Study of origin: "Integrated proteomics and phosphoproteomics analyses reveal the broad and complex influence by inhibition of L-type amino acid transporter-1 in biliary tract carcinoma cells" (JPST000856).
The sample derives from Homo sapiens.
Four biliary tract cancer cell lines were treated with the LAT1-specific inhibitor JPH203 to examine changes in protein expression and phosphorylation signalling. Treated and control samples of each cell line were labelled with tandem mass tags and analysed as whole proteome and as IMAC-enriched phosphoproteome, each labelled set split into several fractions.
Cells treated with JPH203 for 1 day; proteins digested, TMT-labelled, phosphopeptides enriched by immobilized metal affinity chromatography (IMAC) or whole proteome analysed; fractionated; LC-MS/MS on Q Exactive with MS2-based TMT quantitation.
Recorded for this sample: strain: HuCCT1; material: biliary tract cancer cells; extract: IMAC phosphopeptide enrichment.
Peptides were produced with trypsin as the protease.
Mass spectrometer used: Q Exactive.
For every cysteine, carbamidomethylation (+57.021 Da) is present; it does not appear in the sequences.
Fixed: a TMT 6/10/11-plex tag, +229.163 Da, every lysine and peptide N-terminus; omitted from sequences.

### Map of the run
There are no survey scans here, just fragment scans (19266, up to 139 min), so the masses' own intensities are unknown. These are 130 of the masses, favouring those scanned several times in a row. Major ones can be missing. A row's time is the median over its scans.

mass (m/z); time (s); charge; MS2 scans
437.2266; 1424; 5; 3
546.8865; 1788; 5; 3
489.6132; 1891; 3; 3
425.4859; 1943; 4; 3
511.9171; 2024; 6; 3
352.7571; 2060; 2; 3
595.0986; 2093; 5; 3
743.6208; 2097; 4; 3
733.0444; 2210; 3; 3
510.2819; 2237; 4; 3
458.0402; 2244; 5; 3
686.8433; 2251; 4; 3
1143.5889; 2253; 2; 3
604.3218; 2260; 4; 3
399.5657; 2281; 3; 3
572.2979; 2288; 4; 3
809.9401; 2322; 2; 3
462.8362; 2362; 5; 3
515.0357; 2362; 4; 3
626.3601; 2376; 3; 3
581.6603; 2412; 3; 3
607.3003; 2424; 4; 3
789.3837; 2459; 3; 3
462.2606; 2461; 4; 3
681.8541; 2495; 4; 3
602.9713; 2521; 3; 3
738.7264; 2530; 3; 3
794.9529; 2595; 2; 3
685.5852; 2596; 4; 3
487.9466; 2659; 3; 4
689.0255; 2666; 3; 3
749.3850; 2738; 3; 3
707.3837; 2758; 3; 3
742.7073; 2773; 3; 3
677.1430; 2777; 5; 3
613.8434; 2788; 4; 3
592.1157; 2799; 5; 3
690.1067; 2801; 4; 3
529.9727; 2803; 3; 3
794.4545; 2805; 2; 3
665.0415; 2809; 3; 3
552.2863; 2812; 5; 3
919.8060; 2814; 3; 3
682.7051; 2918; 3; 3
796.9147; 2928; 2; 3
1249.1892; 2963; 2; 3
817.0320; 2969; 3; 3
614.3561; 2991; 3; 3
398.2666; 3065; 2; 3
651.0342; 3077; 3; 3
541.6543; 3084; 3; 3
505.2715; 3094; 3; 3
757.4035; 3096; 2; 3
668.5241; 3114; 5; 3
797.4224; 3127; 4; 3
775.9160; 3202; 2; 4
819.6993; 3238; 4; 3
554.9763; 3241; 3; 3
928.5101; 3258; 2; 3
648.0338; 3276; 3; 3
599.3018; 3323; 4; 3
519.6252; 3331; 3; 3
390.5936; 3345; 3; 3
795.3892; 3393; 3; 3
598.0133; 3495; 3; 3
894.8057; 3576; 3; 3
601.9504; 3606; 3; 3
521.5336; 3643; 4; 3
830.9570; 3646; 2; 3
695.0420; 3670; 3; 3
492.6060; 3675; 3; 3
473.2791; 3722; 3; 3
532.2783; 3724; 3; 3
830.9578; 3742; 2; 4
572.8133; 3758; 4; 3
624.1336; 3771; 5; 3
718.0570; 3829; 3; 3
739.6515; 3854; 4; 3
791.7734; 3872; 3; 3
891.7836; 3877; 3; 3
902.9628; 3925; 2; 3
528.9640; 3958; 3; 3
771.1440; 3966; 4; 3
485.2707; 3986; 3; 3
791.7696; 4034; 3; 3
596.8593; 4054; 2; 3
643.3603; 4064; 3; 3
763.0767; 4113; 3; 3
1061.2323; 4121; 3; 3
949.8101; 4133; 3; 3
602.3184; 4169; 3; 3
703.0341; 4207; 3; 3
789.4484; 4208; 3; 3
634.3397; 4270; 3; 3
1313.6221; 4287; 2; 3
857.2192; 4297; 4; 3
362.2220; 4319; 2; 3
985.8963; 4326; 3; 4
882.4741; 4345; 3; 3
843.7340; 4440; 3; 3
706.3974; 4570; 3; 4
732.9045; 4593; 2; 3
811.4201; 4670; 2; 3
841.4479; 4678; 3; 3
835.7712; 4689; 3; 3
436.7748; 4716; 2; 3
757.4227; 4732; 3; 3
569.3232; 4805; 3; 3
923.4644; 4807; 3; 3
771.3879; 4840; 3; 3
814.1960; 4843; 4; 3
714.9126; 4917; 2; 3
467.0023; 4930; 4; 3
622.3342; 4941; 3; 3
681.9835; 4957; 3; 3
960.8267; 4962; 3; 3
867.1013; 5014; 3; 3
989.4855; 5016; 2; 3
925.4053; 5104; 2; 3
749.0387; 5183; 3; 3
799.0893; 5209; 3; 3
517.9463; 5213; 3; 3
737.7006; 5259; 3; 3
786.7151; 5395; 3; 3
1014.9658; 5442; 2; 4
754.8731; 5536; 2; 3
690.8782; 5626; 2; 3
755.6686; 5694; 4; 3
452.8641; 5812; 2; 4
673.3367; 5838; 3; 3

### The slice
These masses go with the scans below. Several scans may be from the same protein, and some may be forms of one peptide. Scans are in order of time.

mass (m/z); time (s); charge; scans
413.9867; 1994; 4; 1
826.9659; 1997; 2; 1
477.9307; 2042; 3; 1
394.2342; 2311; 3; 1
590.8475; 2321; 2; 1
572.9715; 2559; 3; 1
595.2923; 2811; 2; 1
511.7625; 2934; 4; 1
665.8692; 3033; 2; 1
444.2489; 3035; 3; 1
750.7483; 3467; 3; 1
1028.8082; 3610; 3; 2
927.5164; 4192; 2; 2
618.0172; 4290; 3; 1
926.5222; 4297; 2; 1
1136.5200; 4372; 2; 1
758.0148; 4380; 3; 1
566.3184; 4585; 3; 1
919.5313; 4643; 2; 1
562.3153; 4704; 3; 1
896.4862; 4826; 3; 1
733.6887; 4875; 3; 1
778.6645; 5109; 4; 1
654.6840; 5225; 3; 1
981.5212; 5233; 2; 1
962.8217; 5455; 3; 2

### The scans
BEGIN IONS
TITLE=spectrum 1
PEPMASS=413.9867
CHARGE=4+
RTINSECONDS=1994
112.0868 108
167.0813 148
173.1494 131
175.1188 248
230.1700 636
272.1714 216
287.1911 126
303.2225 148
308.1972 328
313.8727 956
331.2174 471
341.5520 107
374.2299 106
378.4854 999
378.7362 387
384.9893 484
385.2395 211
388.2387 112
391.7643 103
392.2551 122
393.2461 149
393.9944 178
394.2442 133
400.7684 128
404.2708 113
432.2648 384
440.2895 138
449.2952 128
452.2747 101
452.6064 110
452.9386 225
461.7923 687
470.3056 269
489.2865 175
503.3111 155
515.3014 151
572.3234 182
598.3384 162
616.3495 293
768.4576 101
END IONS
Putative peptide: TTTT(ph)PGRKPR
Estimated confidence: medium
Not ruled out: TTT(ph)TPGRKPR - very low
Source protein: High mobility group protein HMG-I/HMG-Y (HMGA1, P17096)
Labelled peaks (best match):
mz,ion
112.09,imm R-NH3
175.12,y1
230.17,intact tag
272.17,y2
303.22,a1
313.87,y6+++
331.22,b1
404.27,a2
432.26,b2
461.79,y6-NH3++
470.31,y6++
515.30,b3-H2O
616.35,b4-H3PO4

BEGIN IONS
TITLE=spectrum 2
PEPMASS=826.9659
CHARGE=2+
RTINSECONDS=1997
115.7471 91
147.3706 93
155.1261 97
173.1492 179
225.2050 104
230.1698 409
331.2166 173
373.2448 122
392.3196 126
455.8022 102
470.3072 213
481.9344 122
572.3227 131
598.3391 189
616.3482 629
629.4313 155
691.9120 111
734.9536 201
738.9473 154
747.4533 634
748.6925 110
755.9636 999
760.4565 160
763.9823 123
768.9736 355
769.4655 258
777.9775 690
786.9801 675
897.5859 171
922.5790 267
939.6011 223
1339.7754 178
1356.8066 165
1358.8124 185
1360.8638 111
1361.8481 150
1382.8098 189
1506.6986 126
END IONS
Putative peptide: TTTT(ph)PGRKPR
Estimated confidence: fairly high
Source protein: High mobility group protein HMG-I/HMG-Y (HMGA1, P17096)
Labelled peaks:
mz,ion
230.17,intact tag
331.22,b1
470.31,y6++
616.35,b4-H3PO4
629.43,y3
777.98,precursor-H3PO4++
922.58,y6-NH3
939.60,y6

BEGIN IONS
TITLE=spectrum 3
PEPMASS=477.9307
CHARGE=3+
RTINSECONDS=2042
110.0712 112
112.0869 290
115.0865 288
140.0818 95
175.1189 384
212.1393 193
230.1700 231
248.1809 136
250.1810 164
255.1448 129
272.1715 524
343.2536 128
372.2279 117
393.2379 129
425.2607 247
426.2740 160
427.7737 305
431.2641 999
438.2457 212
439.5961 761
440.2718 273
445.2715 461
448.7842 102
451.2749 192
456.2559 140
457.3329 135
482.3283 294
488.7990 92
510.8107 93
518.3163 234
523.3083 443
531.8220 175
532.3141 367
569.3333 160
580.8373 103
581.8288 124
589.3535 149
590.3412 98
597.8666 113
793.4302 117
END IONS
Putative peptide: LRPSGRPS(ph)PR
Estimated confidence: fairly high
Source protein: Nuclear envelope pore membrane protein POM 121C (POM121C, A8CG34)
Labelled peaks:
mz,ion
112.09,imm R-NH3
175.12,y1
230.17,intact tag
250.18,b2++
255.14,y2-NH3
272.17,y2
343.25,b1
438.25,y4-H3PO4
440.27,b6-NH3++
445.27,precursor-H3PO4+++
448.78,b6++
482.33,b2-NH3
488.80,b7-NH3++
531.82,b8-H3PO4++

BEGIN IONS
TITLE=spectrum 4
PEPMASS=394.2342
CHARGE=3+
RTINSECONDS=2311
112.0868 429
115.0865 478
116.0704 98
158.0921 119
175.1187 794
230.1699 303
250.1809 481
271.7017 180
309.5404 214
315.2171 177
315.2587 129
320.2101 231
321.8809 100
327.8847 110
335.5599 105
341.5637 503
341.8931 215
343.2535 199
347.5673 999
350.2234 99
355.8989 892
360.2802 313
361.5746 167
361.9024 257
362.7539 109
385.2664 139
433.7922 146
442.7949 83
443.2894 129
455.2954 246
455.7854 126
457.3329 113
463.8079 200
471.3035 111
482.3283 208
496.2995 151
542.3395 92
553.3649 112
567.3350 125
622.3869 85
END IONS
Putative peptide: LRAS(ph)IRR
Estimated confidence: high
Source protein: Isoform J of Kinesin light chain 1 (KLC1, Q07866-4) (or a close relative)
Labelled peaks:
mz,ion
112.09,imm R-NH3
158.09,y1-NH3
175.12,y1
230.17,intact tag
250.18,b2++
315.26,a1
320.21,b4-H3PO4++
343.25,b1
361.57,precursor-H3PO4+++
482.33,b2-NH3
553.36,b3-NH3

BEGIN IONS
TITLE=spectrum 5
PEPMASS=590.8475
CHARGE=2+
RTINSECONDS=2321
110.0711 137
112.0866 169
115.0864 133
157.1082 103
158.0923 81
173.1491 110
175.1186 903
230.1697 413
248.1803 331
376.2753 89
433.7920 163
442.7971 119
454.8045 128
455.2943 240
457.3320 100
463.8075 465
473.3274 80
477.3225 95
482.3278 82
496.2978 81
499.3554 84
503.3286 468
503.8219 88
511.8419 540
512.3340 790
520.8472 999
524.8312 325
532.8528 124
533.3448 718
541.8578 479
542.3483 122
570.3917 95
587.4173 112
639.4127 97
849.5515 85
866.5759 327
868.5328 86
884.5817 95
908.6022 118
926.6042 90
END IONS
Putative peptide: LRAS(ph)IRR
Estimated confidence: high
Source protein: Isoform J of Kinesin light chain 1 (KLC1, Q07866-4) (or a close relative)
Labelled peaks:
mz,ion
112.09,imm R-NH3
157.11,y1-H2O
158.09,y1-NH3
175.12,y1
230.17,intact tag
454.80,b6-H3PO4++
482.33,b2-NH3
499.36,b2
541.86,precursor-H3PO4++
570.39,b3
639.41,b4-H3PO4
908.60,b6-H3PO4

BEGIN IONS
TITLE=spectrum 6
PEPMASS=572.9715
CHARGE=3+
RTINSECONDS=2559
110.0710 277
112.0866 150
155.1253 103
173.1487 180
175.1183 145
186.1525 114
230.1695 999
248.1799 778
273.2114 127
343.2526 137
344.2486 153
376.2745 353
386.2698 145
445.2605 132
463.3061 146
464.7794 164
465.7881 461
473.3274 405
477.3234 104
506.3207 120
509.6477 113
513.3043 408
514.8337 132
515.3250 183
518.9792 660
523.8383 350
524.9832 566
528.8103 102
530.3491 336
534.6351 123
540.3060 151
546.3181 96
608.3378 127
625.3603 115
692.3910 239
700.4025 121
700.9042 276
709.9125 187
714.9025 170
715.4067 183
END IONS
Putative peptide: RSM(ox)S(ph)PFRGPK
Estimated confidence: low
Not ruled out: RS(ph)M(ox)SPFRGPK - low
Source protein: Membrane-associated tyrosine- and threonine-specific cdc2-inhibitory kinase (PKMYT1, Q99640)
Labelled peaks (best match):
mz,ion
112.09,imm R-NH3
230.17,intact tag
376.27,y1
386.27,b1
465.79,y6++
473.33,y2
530.35,y3
540.31,precursor-H3PO4+++

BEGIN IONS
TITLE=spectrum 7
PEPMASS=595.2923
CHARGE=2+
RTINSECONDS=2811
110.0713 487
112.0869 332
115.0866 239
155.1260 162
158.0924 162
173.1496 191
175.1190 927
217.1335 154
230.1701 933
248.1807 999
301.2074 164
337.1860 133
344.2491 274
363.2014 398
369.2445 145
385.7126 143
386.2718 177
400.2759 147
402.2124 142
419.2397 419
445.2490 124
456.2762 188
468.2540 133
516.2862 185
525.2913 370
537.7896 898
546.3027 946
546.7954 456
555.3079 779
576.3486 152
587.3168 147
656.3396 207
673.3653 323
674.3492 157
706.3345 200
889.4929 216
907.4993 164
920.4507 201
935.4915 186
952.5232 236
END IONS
Putative peptide: RSMS(ph)PFR
Estimated confidence: high
Source protein: Membrane-associated tyrosine- and threonine-specific cdc2-inhibitory kinase (PKMYT1, Q99640)
Labelled peaks:
mz,ion
112.09,imm R-NH3
158.09,y1-NH3
175.12,y1
230.17,intact tag
337.19,b4-H3PO4++
385.71,b5-H3PO4++
386.27,b1
402.21,y3-NH3
419.24,y3
456.28,b2-NH3
546.30,precursor-H3PO4++
576.35,a3
587.32,b3-NH3
673.37,b4-H3PO4
706.33,y6-H3PO4

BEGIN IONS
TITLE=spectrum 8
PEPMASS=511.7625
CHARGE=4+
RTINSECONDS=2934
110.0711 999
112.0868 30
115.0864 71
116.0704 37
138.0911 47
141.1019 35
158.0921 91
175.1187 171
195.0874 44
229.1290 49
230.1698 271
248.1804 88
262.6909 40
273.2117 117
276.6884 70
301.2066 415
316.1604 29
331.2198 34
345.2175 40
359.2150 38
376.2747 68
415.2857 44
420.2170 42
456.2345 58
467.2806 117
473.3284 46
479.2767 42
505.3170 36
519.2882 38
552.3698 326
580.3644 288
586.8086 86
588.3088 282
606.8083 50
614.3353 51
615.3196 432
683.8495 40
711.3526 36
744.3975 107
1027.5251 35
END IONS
Putative peptide: no reliable match

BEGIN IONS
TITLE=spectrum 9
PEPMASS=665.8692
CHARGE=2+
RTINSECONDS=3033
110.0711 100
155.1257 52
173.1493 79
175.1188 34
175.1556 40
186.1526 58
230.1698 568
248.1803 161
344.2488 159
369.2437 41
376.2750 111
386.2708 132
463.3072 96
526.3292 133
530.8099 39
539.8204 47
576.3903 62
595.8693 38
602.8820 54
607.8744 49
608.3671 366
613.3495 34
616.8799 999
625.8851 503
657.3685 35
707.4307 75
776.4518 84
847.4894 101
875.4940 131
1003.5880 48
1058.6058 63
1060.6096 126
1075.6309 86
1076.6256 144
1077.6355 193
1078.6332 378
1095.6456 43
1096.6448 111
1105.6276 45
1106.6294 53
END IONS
Putative peptide: RAS(ph)MLSK
Estimated confidence: high
Source protein: Phospholipid-transporting ATPase VA (ATP10A, O60312)
Labelled peaks:
mz,ion
230.17,intact tag
376.28,y1
386.27,b1
463.31,y2
526.33,b3-H3PO4
576.39,y3
616.88,precursor-H3PO4++
707.43,y4
776.45,y5-H3PO4
847.49,y6-H3PO4

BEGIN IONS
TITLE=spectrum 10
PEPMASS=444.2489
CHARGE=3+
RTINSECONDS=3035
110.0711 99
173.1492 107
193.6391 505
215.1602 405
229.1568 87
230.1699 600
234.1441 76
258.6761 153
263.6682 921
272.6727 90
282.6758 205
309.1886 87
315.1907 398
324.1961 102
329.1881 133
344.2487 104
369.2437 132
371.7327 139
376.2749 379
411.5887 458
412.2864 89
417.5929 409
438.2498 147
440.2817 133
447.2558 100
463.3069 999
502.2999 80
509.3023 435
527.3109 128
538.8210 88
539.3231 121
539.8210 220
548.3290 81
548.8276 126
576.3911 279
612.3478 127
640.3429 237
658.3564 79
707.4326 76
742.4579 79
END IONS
The same neutral mass as scan 9, at another charge and at about the same time. Shared peaks include scan 9's y1, y2, y3 and y4.
Putative peptide: RAS(ph)MLSK
Estimated confidence: high
Source protein: Phospholipid-transporting ATPase VA (ATP10A, O60312)
Labelled peaks:
mz,ion
193.64,b1++
229.16,b2++
230.17,intact tag
263.67,b3-H3PO4++
329.19,b4-H3PO4++
376.27,y1
411.59,precursor-H3PO4+++
440.28,b2-NH3
463.31,y2
576.39,y3
707.43,y4

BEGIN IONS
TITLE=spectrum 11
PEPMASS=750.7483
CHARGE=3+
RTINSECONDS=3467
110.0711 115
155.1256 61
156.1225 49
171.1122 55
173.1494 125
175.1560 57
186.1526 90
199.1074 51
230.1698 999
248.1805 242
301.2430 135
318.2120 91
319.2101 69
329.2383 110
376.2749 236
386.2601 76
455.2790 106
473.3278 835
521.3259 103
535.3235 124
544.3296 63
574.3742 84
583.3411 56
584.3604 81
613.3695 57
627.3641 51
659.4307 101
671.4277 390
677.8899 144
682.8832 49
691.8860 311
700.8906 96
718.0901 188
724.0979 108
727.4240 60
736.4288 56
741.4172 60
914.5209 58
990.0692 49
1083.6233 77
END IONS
Putative peptide: VGS(ph)QKEPSEVPTPK
Estimated confidence: high
Source protein: High mobility group protein HMG-I/HMG-Y (HMGA1, P17096)
Labelled peaks:
mz,ion
171.11,PT-CO internal
199.11,PT internal
230.17,intact tag
301.24,a1
329.24,b1
376.27,y1
386.26,b2
455.28,b3-H3PO4
473.33,y2
535.32,b6-H3PO4++
574.37,y3
583.34,b4-H3PO4
584.36,KEP internal
627.36,b8-H3PO4++
671.43,y4
691.89,b9-H3PO4++
718.09,precursor-H3PO4+++
741.42,b10-H3PO4++
1083.62,y8

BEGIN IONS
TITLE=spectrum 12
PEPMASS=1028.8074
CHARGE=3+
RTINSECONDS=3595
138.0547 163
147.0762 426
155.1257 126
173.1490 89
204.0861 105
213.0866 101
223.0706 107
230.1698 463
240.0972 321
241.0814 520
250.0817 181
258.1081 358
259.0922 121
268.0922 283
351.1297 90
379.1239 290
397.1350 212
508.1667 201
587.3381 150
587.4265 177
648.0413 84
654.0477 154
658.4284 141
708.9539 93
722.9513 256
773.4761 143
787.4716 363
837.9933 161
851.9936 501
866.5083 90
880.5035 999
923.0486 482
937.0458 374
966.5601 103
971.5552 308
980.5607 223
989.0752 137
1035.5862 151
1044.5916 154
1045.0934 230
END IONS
Putative peptide: KLEKEEEEGISQES(ph)S(ph)EEEQ
Estimated confidence: medium
Not ruled out: KLEKEEEEGIS(ph)QESS(ph)EEEQ - very low; KLEKEEEEGIS(ph)QES(ph)SEEEQ - very low
Source protein: High mobility group protein HMG-I/HMG-Y (HMGA1, P17096)
Labelled peaks (best match):
mz,ion
147.08,y1
230.17,intact tag
258.11,y2-H2O
259.09,y2-NH3
587.43,b1
658.43,b5++
722.95,b6++
787.47,b7++
851.99,b8++
880.50,b9++
937.05,b10++
971.56,b11-H2O++
980.56,b11++
1035.59,b12-H2O++
1044.59,b12++
1045.09,b12++ isotope

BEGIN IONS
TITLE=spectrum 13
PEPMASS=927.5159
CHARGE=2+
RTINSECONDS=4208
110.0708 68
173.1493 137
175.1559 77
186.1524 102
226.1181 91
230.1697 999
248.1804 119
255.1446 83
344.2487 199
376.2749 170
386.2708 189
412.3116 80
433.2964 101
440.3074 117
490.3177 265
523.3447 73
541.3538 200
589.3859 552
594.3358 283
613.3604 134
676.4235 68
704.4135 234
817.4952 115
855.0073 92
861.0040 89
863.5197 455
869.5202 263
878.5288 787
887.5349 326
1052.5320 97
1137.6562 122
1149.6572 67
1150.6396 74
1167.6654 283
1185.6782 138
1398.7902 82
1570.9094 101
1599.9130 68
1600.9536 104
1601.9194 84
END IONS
Putative peptide: RASS(ph)LNVLN(deam)VGGK
Estimated confidence: fairly high
Source protein: Isoform J of Kinesin light chain 1 (KLC1, Q07866-4) (or a close relative)
Labelled peaks:
mz,ion
230.17,intact tag
376.27,y1
386.27,b1
433.30,y2
490.32,y3
589.39,y4
613.36,b4-H3PO4
704.41,y5
817.50,y6
878.53,precursor-H3PO4++
1167.67,b9-H3PO4

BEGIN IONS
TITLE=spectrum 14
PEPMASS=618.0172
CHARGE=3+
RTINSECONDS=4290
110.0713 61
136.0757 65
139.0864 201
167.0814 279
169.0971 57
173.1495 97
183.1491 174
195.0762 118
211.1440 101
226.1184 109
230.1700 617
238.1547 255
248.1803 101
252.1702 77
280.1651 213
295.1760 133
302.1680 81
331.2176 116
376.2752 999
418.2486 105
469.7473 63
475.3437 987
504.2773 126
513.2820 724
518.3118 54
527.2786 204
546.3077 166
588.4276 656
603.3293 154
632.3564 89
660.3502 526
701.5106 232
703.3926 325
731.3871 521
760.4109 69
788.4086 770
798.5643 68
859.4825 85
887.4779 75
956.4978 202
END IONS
Putative peptide: TSQGGAGVS(ph)PLLVK
Estimated confidence: high
Source protein: Zinc finger protein 827 (ZNF827, Q17R98)
Labelled peaks:
mz,ion
183.15,PL-CO internal
211.14,PL internal
230.17,intact tag
331.22,b1
376.28,y1
418.25,b2
475.34,y2
518.31,a3
546.31,b3
588.43,y3
603.33,b4
632.36,a5
660.35,b5
701.51,y4
703.39,a6
731.39,b6
760.41,a7
788.41,b7
798.56,y5
859.48,a8
887.48,b8
956.50,b9-H3PO4

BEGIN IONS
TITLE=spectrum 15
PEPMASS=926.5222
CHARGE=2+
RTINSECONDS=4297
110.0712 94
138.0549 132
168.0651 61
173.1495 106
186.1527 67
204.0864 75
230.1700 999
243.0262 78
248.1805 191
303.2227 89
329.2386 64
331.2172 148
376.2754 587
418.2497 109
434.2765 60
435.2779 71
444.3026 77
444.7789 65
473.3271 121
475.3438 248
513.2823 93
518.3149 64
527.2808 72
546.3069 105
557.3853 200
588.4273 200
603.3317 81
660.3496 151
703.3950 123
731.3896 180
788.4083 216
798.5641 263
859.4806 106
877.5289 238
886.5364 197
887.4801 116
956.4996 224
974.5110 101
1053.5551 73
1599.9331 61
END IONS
The same neutral mass as scan 14, in a different charge state and at about the same time. Recurring here: scan 14's b5, b6, b7, b8, y1, y2, y3 and y5.
Putative peptide: TSQGGAGVS(ph)PLLVK
Estimated confidence: high
Source protein: Zinc finger protein 827 (ZNF827, Q17R98)
Labelled peaks:
mz,ion
230.17,intact tag
303.22,a1
331.22,b1
376.28,y1
418.25,b2
475.34,y2
518.31,a3
546.31,b3
588.43,y3
603.33,b4
660.35,b5
703.40,a6
731.39,b6
788.41,b7
798.56,y5
859.48,a8
877.53,precursor-H3PO4++
887.48,b8
956.50,b9-H3PO4
1053.56,b10-H3PO4

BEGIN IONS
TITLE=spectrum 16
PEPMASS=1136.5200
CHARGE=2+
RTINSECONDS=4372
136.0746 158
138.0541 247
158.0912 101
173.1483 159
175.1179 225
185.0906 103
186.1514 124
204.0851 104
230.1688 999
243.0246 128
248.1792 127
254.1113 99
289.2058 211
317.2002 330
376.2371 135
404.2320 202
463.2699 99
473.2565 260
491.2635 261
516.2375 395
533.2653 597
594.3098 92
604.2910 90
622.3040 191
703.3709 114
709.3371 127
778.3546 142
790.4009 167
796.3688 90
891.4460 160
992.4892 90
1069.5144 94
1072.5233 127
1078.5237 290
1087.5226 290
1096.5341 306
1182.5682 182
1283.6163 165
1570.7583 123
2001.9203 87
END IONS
Putative peptide: SSSMSSLT(ph)GAYTSGIPSSSR
Estimated confidence: medium
Not ruled out: SSSMSS(ph)LTGAYTSGIPSSSR - very low
Source protein: Nuclear envelope pore membrane protein POM 121C (POM121C, A8CG34)
Labelled peaks (best match):
mz,ion
136.07,imm Y
158.09,y1-NH3
175.12,y1
185.09,PS internal
230.17,intact tag
289.21,a1
317.20,b1
376.24,a2
404.23,b2
463.27,a3
473.26,b3-H2O
491.26,b3
516.24,y5-NH3
533.27,y5
594.31,a4
604.29,b4-H2O
622.30,b4
703.37,y7
709.34,b5
778.35,b6-H2O
790.40,y8
796.37,b6
891.45,y9
992.49,b8-H3PO4
1087.52,precursor-H3PO4++
1182.57,y12
1283.62,b11-H3PO4

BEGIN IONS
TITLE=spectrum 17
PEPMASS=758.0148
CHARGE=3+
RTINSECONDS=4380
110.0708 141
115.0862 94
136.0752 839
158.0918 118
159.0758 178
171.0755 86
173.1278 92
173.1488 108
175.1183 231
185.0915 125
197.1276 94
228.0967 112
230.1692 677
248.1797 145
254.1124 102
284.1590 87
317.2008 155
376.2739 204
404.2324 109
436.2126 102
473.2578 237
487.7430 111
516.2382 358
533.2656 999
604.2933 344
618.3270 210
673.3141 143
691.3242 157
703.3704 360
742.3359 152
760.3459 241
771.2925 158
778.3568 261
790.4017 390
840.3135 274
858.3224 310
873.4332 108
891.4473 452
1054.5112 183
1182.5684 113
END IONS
Putative peptide: SSS(ph)MSSLTGAYTSGIPSSSR
Estimated confidence: fairly high
Source protein: Nuclear envelope pore membrane protein POM 121C (POM121C, A8CG34)
Labelled peaks:
mz,ion
136.08,imm Y
158.09,y1-NH3
159.08,TG internal
175.12,y1
185.09,PS internal
230.17,intact tag
317.20,b1
404.23,b2
436.21,y4
473.26,b3-H3PO4
516.24,y5-NH3
533.27,y5
604.29,b4-H3PO4
691.32,b5-H3PO4
703.37,y7
771.29,b5-H2O
778.36,b6-H3PO4
790.40,y8
858.32,b6-H2O
873.43,y9-H2O
891.45,y9
1054.51,y10
1182.57,y12

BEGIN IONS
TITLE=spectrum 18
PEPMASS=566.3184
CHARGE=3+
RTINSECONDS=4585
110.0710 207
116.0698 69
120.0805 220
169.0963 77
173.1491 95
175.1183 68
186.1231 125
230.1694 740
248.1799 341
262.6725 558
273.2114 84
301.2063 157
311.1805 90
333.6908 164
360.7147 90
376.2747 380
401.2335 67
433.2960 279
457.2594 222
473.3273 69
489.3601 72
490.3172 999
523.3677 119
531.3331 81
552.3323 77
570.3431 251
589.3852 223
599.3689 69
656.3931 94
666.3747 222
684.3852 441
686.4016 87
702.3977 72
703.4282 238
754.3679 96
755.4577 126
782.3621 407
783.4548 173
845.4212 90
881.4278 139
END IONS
Relative to scan 13, the neutral mass is about 157.08 Da lighter. Recurring here: that scan's y1, y2, y3 and y4.
Putative peptide: ASS(ph)LNVLNVGGK
Estimated confidence: medium
Not ruled out: AS(ph)SLNVLNVGGK - very low
Source protein: Isoform J of Kinesin light chain 1 (KLC1, Q07866-4) (or a close relative)
Labelled peaks (best match):
mz,ion
230.17,intact tag
273.21,a1
301.21,b1
376.27,y1
433.30,y2
457.26,b3-H3PO4
490.32,y3
570.34,b4-H3PO4
589.39,y4
684.39,b5-H3PO4
686.40,y5-NH3
703.43,y5
754.37,a5
782.36,b5
783.45,b6-H3PO4
881.43,b6

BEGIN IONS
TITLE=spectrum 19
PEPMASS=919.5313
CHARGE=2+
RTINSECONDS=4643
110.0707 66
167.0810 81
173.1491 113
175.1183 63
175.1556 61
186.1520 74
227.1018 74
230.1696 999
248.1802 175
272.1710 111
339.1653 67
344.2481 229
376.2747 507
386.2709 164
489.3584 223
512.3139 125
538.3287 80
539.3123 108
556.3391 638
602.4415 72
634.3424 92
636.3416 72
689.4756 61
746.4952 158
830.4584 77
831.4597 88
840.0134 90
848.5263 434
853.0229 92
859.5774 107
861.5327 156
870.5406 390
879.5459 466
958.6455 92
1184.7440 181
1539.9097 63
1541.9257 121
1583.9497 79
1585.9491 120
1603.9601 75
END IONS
Putative peptide: RTS(ph)PQ(deam)VLGSILK
Estimated confidence: medium
Not ruled out: RTS(ph)PQVLGSILK selected as M+1 - very low
Source protein: FMR1-interacting protein NUFIP2 (NUFIP2, Q7Z417)
Labelled peaks (best match):
mz,ion
230.17,intact tag
376.27,y1
386.27,b1
489.36,y2
556.34,b3-H3PO4
602.44,y3
689.48,y4
746.50,y5
859.58,y6
870.54,precursor-H3PO4++
958.65,y7
1184.74,y9

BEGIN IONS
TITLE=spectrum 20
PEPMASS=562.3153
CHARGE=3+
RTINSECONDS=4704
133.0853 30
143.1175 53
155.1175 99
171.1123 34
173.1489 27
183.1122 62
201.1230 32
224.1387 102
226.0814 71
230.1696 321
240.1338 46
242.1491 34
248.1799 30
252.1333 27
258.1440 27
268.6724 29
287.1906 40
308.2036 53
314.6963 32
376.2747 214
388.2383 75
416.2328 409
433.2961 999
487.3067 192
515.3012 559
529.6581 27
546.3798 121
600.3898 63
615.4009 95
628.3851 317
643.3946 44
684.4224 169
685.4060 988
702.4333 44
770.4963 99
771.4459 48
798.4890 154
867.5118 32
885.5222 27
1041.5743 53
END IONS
Putative peptide: GEVLGLSSS(ph)LGK
Estimated confidence: fairly high
Not ruled out: GEVLGLSS(ph)SLGK - very low
Source protein: BLOC-3 complex member HPS4 (HPS4, Q9NQG7)
Labelled peaks (best match):
mz,ion
143.12,LG-CO internal
171.11,LG internal
183.11,LS-H2O internal
201.12,LS internal
230.17,intact tag
240.13,GLS-H2O internal
258.14,GLS internal
287.19,b1
308.20,y4-H3PO4++
376.27,y1
388.24,a2
416.23,b2
433.30,y2
487.31,a3
515.30,b3
529.66,precursor-H3PO4+++
546.38,y3
600.39,a4
615.40,y4-H3PO4
628.39,b4
685.41,b5
702.43,y5-H3PO4
770.50,a6
798.49,b6
867.51,b7-H2O
885.52,b7
1041.57,b9-H3PO4

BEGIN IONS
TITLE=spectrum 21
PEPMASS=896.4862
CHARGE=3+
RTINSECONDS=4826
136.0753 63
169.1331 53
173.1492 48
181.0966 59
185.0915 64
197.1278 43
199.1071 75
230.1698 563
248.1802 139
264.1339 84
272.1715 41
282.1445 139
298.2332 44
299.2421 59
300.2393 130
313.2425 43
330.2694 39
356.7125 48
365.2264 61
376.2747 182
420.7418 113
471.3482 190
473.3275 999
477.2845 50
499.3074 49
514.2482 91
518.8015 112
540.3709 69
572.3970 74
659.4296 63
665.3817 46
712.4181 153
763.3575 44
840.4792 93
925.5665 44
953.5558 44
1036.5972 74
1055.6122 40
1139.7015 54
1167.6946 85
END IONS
Putative peptide: EDLLPRTLGQLQPDELS(ph)PK
Estimated confidence: low
Source protein: Receptor-type tyrosine-protein phosphatase N2 (PTPRN2, Q92932), if the peptide is right
Labelled peaks:
mz,ion
230.17,intact tag
376.27,y1
473.33,y2
477.28,b6++
518.80,b7-H2O++
925.57,a6
953.56,b6
1036.60,b7-H2O
1139.70,a8
1167.69,b8

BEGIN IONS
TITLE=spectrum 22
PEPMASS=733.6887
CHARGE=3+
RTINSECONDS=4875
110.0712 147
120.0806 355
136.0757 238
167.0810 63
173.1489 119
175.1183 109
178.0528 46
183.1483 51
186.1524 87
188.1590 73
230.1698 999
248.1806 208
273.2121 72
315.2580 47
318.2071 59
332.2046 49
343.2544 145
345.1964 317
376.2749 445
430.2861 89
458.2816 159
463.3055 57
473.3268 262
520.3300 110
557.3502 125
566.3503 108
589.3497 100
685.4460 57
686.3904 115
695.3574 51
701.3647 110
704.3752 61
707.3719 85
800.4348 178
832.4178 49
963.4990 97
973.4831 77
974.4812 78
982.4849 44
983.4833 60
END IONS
Putative peptide: DIVENYFMRDS(ph)GSK
Estimated confidence: high
Source protein: Transcription intermediary factor 1-beta (TRIM28, Q13263)
Labelled peaks:
mz,ion
120.08,imm F
136.08,imm Y
230.17,intact tag
345.20,b1
376.27,y1
430.29,a2
458.28,b2
463.31,y2
520.33,y3
557.35,b3
589.35,y4-H3PO4
686.39,b4
704.38,y5-H3PO4
800.43,b5
963.50,b6

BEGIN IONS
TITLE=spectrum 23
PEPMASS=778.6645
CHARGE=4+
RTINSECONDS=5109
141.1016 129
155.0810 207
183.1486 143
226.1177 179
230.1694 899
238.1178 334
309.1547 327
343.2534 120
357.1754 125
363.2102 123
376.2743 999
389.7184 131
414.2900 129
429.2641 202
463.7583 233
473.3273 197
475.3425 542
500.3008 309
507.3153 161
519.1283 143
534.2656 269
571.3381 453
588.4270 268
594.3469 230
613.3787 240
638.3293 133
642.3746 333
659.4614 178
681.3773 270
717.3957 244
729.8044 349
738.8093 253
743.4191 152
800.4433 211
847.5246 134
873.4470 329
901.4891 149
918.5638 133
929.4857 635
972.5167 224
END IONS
Putative peptide: GAAAAATGQ(deam)PGT(ph)APAGTPGAPPLAGMAIVK
Estimated confidence: medium
Not ruled out: GAAAAATGQPGTAPAGT(ph)PGAPPLAGMAIVK selected as M+1 - very low
Source protein: Transcription intermediary factor 1-beta (TRIM28, Q13263)
Labelled peaks (best match):
mz,ion
155.08,PG internal
226.12,PAG internal
230.17,intact tag
376.27,y1
429.26,b3
475.34,y2
500.30,b4
571.34,b5
588.43,y3
613.38,y10++
642.37,b6
659.46,y4
743.42,b7
800.44,b8
847.52,y6
901.49,a9
918.56,y7
929.49,b9

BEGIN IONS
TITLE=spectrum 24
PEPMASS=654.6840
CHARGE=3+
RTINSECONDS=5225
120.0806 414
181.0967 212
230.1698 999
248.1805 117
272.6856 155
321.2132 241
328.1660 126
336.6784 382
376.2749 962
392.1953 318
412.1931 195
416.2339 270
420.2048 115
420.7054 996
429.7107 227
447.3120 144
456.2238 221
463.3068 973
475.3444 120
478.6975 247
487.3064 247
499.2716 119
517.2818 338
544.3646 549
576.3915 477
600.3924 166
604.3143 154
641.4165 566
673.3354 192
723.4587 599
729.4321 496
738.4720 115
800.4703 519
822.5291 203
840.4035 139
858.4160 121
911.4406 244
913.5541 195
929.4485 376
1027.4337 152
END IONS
Putative peptide: ADTSS(ph)QGALVFLSK
Estimated confidence: fairly high
Not ruled out: ADTS(ph)SQGALVFLSK - very low
Source protein: FMR1-interacting protein NUFIP2 (NUFIP2, Q7Z417)
Labelled peaks (best match):
mz,ion
120.08,imm F
230.17,intact tag
376.27,y1
416.23,b2
463.31,y2
499.27,b3-H2O
517.28,b3
576.39,y3
604.31,b4
673.34,b5-H3PO4
723.46,y4
822.53,y5
858.42,b7-H3PO4
929.45,b8-H3PO4
1027.43,b8

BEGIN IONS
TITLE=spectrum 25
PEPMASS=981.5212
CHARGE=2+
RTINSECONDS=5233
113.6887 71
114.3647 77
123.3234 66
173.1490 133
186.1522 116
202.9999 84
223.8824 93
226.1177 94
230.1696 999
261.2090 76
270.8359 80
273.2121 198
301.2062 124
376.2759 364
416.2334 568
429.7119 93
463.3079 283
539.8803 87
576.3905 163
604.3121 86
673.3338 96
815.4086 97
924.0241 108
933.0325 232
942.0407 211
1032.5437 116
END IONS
The same neutral mass as scan 24, in a different charge state and at about the same time. The peaks in common include that scan's b2, b4, y1, y2 and y3.
Putative peptide: ADTSS(ph)QGALVFLSK
Estimated confidence: fairly high
Not ruled out: ADTS(ph)SQGALVFLSK - very low
Source protein: FMR1-interacting protein NUFIP2 (NUFIP2, Q7Z417)
Labelled peaks (best match):
mz,ion
230.17,intact tag
273.21,a1
301.21,b1
376.28,y1
416.23,b2
463.31,y2
576.39,y3
604.31,b4
673.33,b5-H3PO4

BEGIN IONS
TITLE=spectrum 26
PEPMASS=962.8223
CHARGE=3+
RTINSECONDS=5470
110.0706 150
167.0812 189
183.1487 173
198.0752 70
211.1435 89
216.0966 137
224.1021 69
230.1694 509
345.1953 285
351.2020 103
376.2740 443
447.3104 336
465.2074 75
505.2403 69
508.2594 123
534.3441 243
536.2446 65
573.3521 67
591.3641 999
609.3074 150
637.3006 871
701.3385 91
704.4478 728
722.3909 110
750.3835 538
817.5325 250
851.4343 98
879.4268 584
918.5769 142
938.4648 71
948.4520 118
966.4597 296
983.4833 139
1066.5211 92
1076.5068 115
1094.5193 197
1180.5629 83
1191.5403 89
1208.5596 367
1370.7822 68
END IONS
Putative peptide: DYEIESQNPLAS(ph)PTNTLLGSAK
Estimated confidence: fairly high
Not ruled out: DYEIESQNPLASPT(ph)NTLLGSAK - very low
Source protein: FMR1-interacting protein NUFIP2 (NUFIP2, Q7Z417)
Labelled peaks (best match):
mz,ion
183.15,PL-CO internal
211.14,PL internal
216.10,SQ internal
230.17,intact tag
345.20,b1
376.27,y1
447.31,y2
508.26,b2
534.34,y3
573.35,y4-H2O
591.36,y4
609.31,a3
637.30,b3
704.45,y5
722.39,a4
750.38,b4
817.53,y6
851.43,a5
879.43,b5
918.58,y7
938.46,a6
948.45,b6-H2O
966.46,b6
1066.52,a7
1076.51,b7-H2O
1094.52,b7
1180.56,a8
1191.54,b8-NH3
1208.56,b8
1370.78,y12-H3PO4

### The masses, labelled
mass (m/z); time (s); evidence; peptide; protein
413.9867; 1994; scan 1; TTTT(ph)PGRKPR (site uncertain); HMGA1
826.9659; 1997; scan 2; TTTT(ph)PGRKPR; HMGA1
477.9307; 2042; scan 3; LRPSGRPS(ph)PR; POM121C
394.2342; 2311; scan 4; LRAS(ph)IRR; KLC1 (or a close relative)
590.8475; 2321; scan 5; LRAS(ph)IRR; KLC1 (or a close relative)
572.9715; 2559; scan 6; RSM(ox)S(ph)PFRGPK (site uncertain); PKMYT1
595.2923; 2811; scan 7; RSMS(ph)PFR; PKMYT1
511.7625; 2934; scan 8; unassigned; -
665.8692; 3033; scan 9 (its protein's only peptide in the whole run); RAS(ph)MLSK; ATP10A (rests on one peptide)
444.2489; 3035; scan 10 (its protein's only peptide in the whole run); RAS(ph)MLSK; ATP10A (rests on one peptide)
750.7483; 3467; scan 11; VGS(ph)QKEPSEVPTPK; HMGA1
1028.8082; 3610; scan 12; KLEKEEEEGISQES(ph)S(ph)EEEQ (site uncertain); HMGA1
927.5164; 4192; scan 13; RASS(ph)LNVLN(deam)VGGK; KLC1 (or a close relative)
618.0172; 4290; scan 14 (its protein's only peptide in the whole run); TSQGGAGVS(ph)PLLVK; ZNF827 (rests on one peptide)
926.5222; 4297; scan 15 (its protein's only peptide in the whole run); TSQGGAGVS(ph)PLLVK; ZNF827 (rests on one peptide)
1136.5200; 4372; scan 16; SSSMSSLT(ph)GAYTSGIPSSSR (site uncertain); POM121C
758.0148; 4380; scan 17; SSS(ph)MSSLTGAYTSGIPSSSR; POM121C
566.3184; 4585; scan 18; ASS(ph)LNVLNVGGK (site uncertain); KLC1 (or a close relative)
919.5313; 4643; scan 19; RTS(ph)PQ(deam)VLGSILK (uncertain); NUFIP2
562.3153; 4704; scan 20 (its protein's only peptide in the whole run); GEVLGLSSS(ph)LGK (site uncertain); HPS4 (rests on one peptide)
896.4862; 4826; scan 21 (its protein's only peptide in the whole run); EDLLPRTLGQLQPDELS(ph)PK (uncertain); PTPRN2, if the peptide is right (rests on one peptide)
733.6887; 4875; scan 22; DIVENYFMRDS(ph)GSK; TRIM28
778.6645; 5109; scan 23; GAAAAATGQ(deam)PGT(ph)APAGTPGAPPLAGMAIVK (modification uncertain); TRIM28
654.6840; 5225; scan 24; ADTSS(ph)QGALVFLSK (site uncertain); NUFIP2
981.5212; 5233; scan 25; ADTSS(ph)QGALVFLSK (site uncertain); NUFIP2
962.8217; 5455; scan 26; DYEIESQNPLAS(ph)PTNTLLGSAK (site uncertain); NUFIP2

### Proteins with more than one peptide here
- Scans 1, 2, 11 and 12: 3 peptides of High mobility group protein HMG-I/HMG-Y (HMGA1, P17096). These scans cover residues 42-55, 75-84 and 89-107 of its 107 residues.
- Scans 3, 16 and 17: 2 peptides of Nuclear envelope pore membrane protein POM 121C (POM121C, A8CG34). These scans cover residues 183-192 and 368-387 of its 1229 residues.
- Scans 4, 5, 13 and 18: 3 peptides of Isoform J of Kinesin light chain 1 (KLC1, Q07866-4). These scans cover residues 565-571 and 597-609 of its 637 residues. Each could also come from a close relative.
- Scans 6 and 7: 2 peptides of Membrane-associated tyrosine- and threonine-specific cdc2-inhibitory kinase (PKMYT1, Q99640). These scans cover residues 140-149 of its 499 residues.
- Scans 19, 24, 25 and 26: 3 peptides of FMR1-interacting protein NUFIP2 (NUFIP2, Q7Z417). These scans cover residues 570-581 and 604-639 of its 695 residues.
- Scans 22 and 23: 2 peptides of Transcription intermediary factor 1-beta (TRIM28, Q13263). These scans cover residues 128-141 and 525-554 of its 835 residues.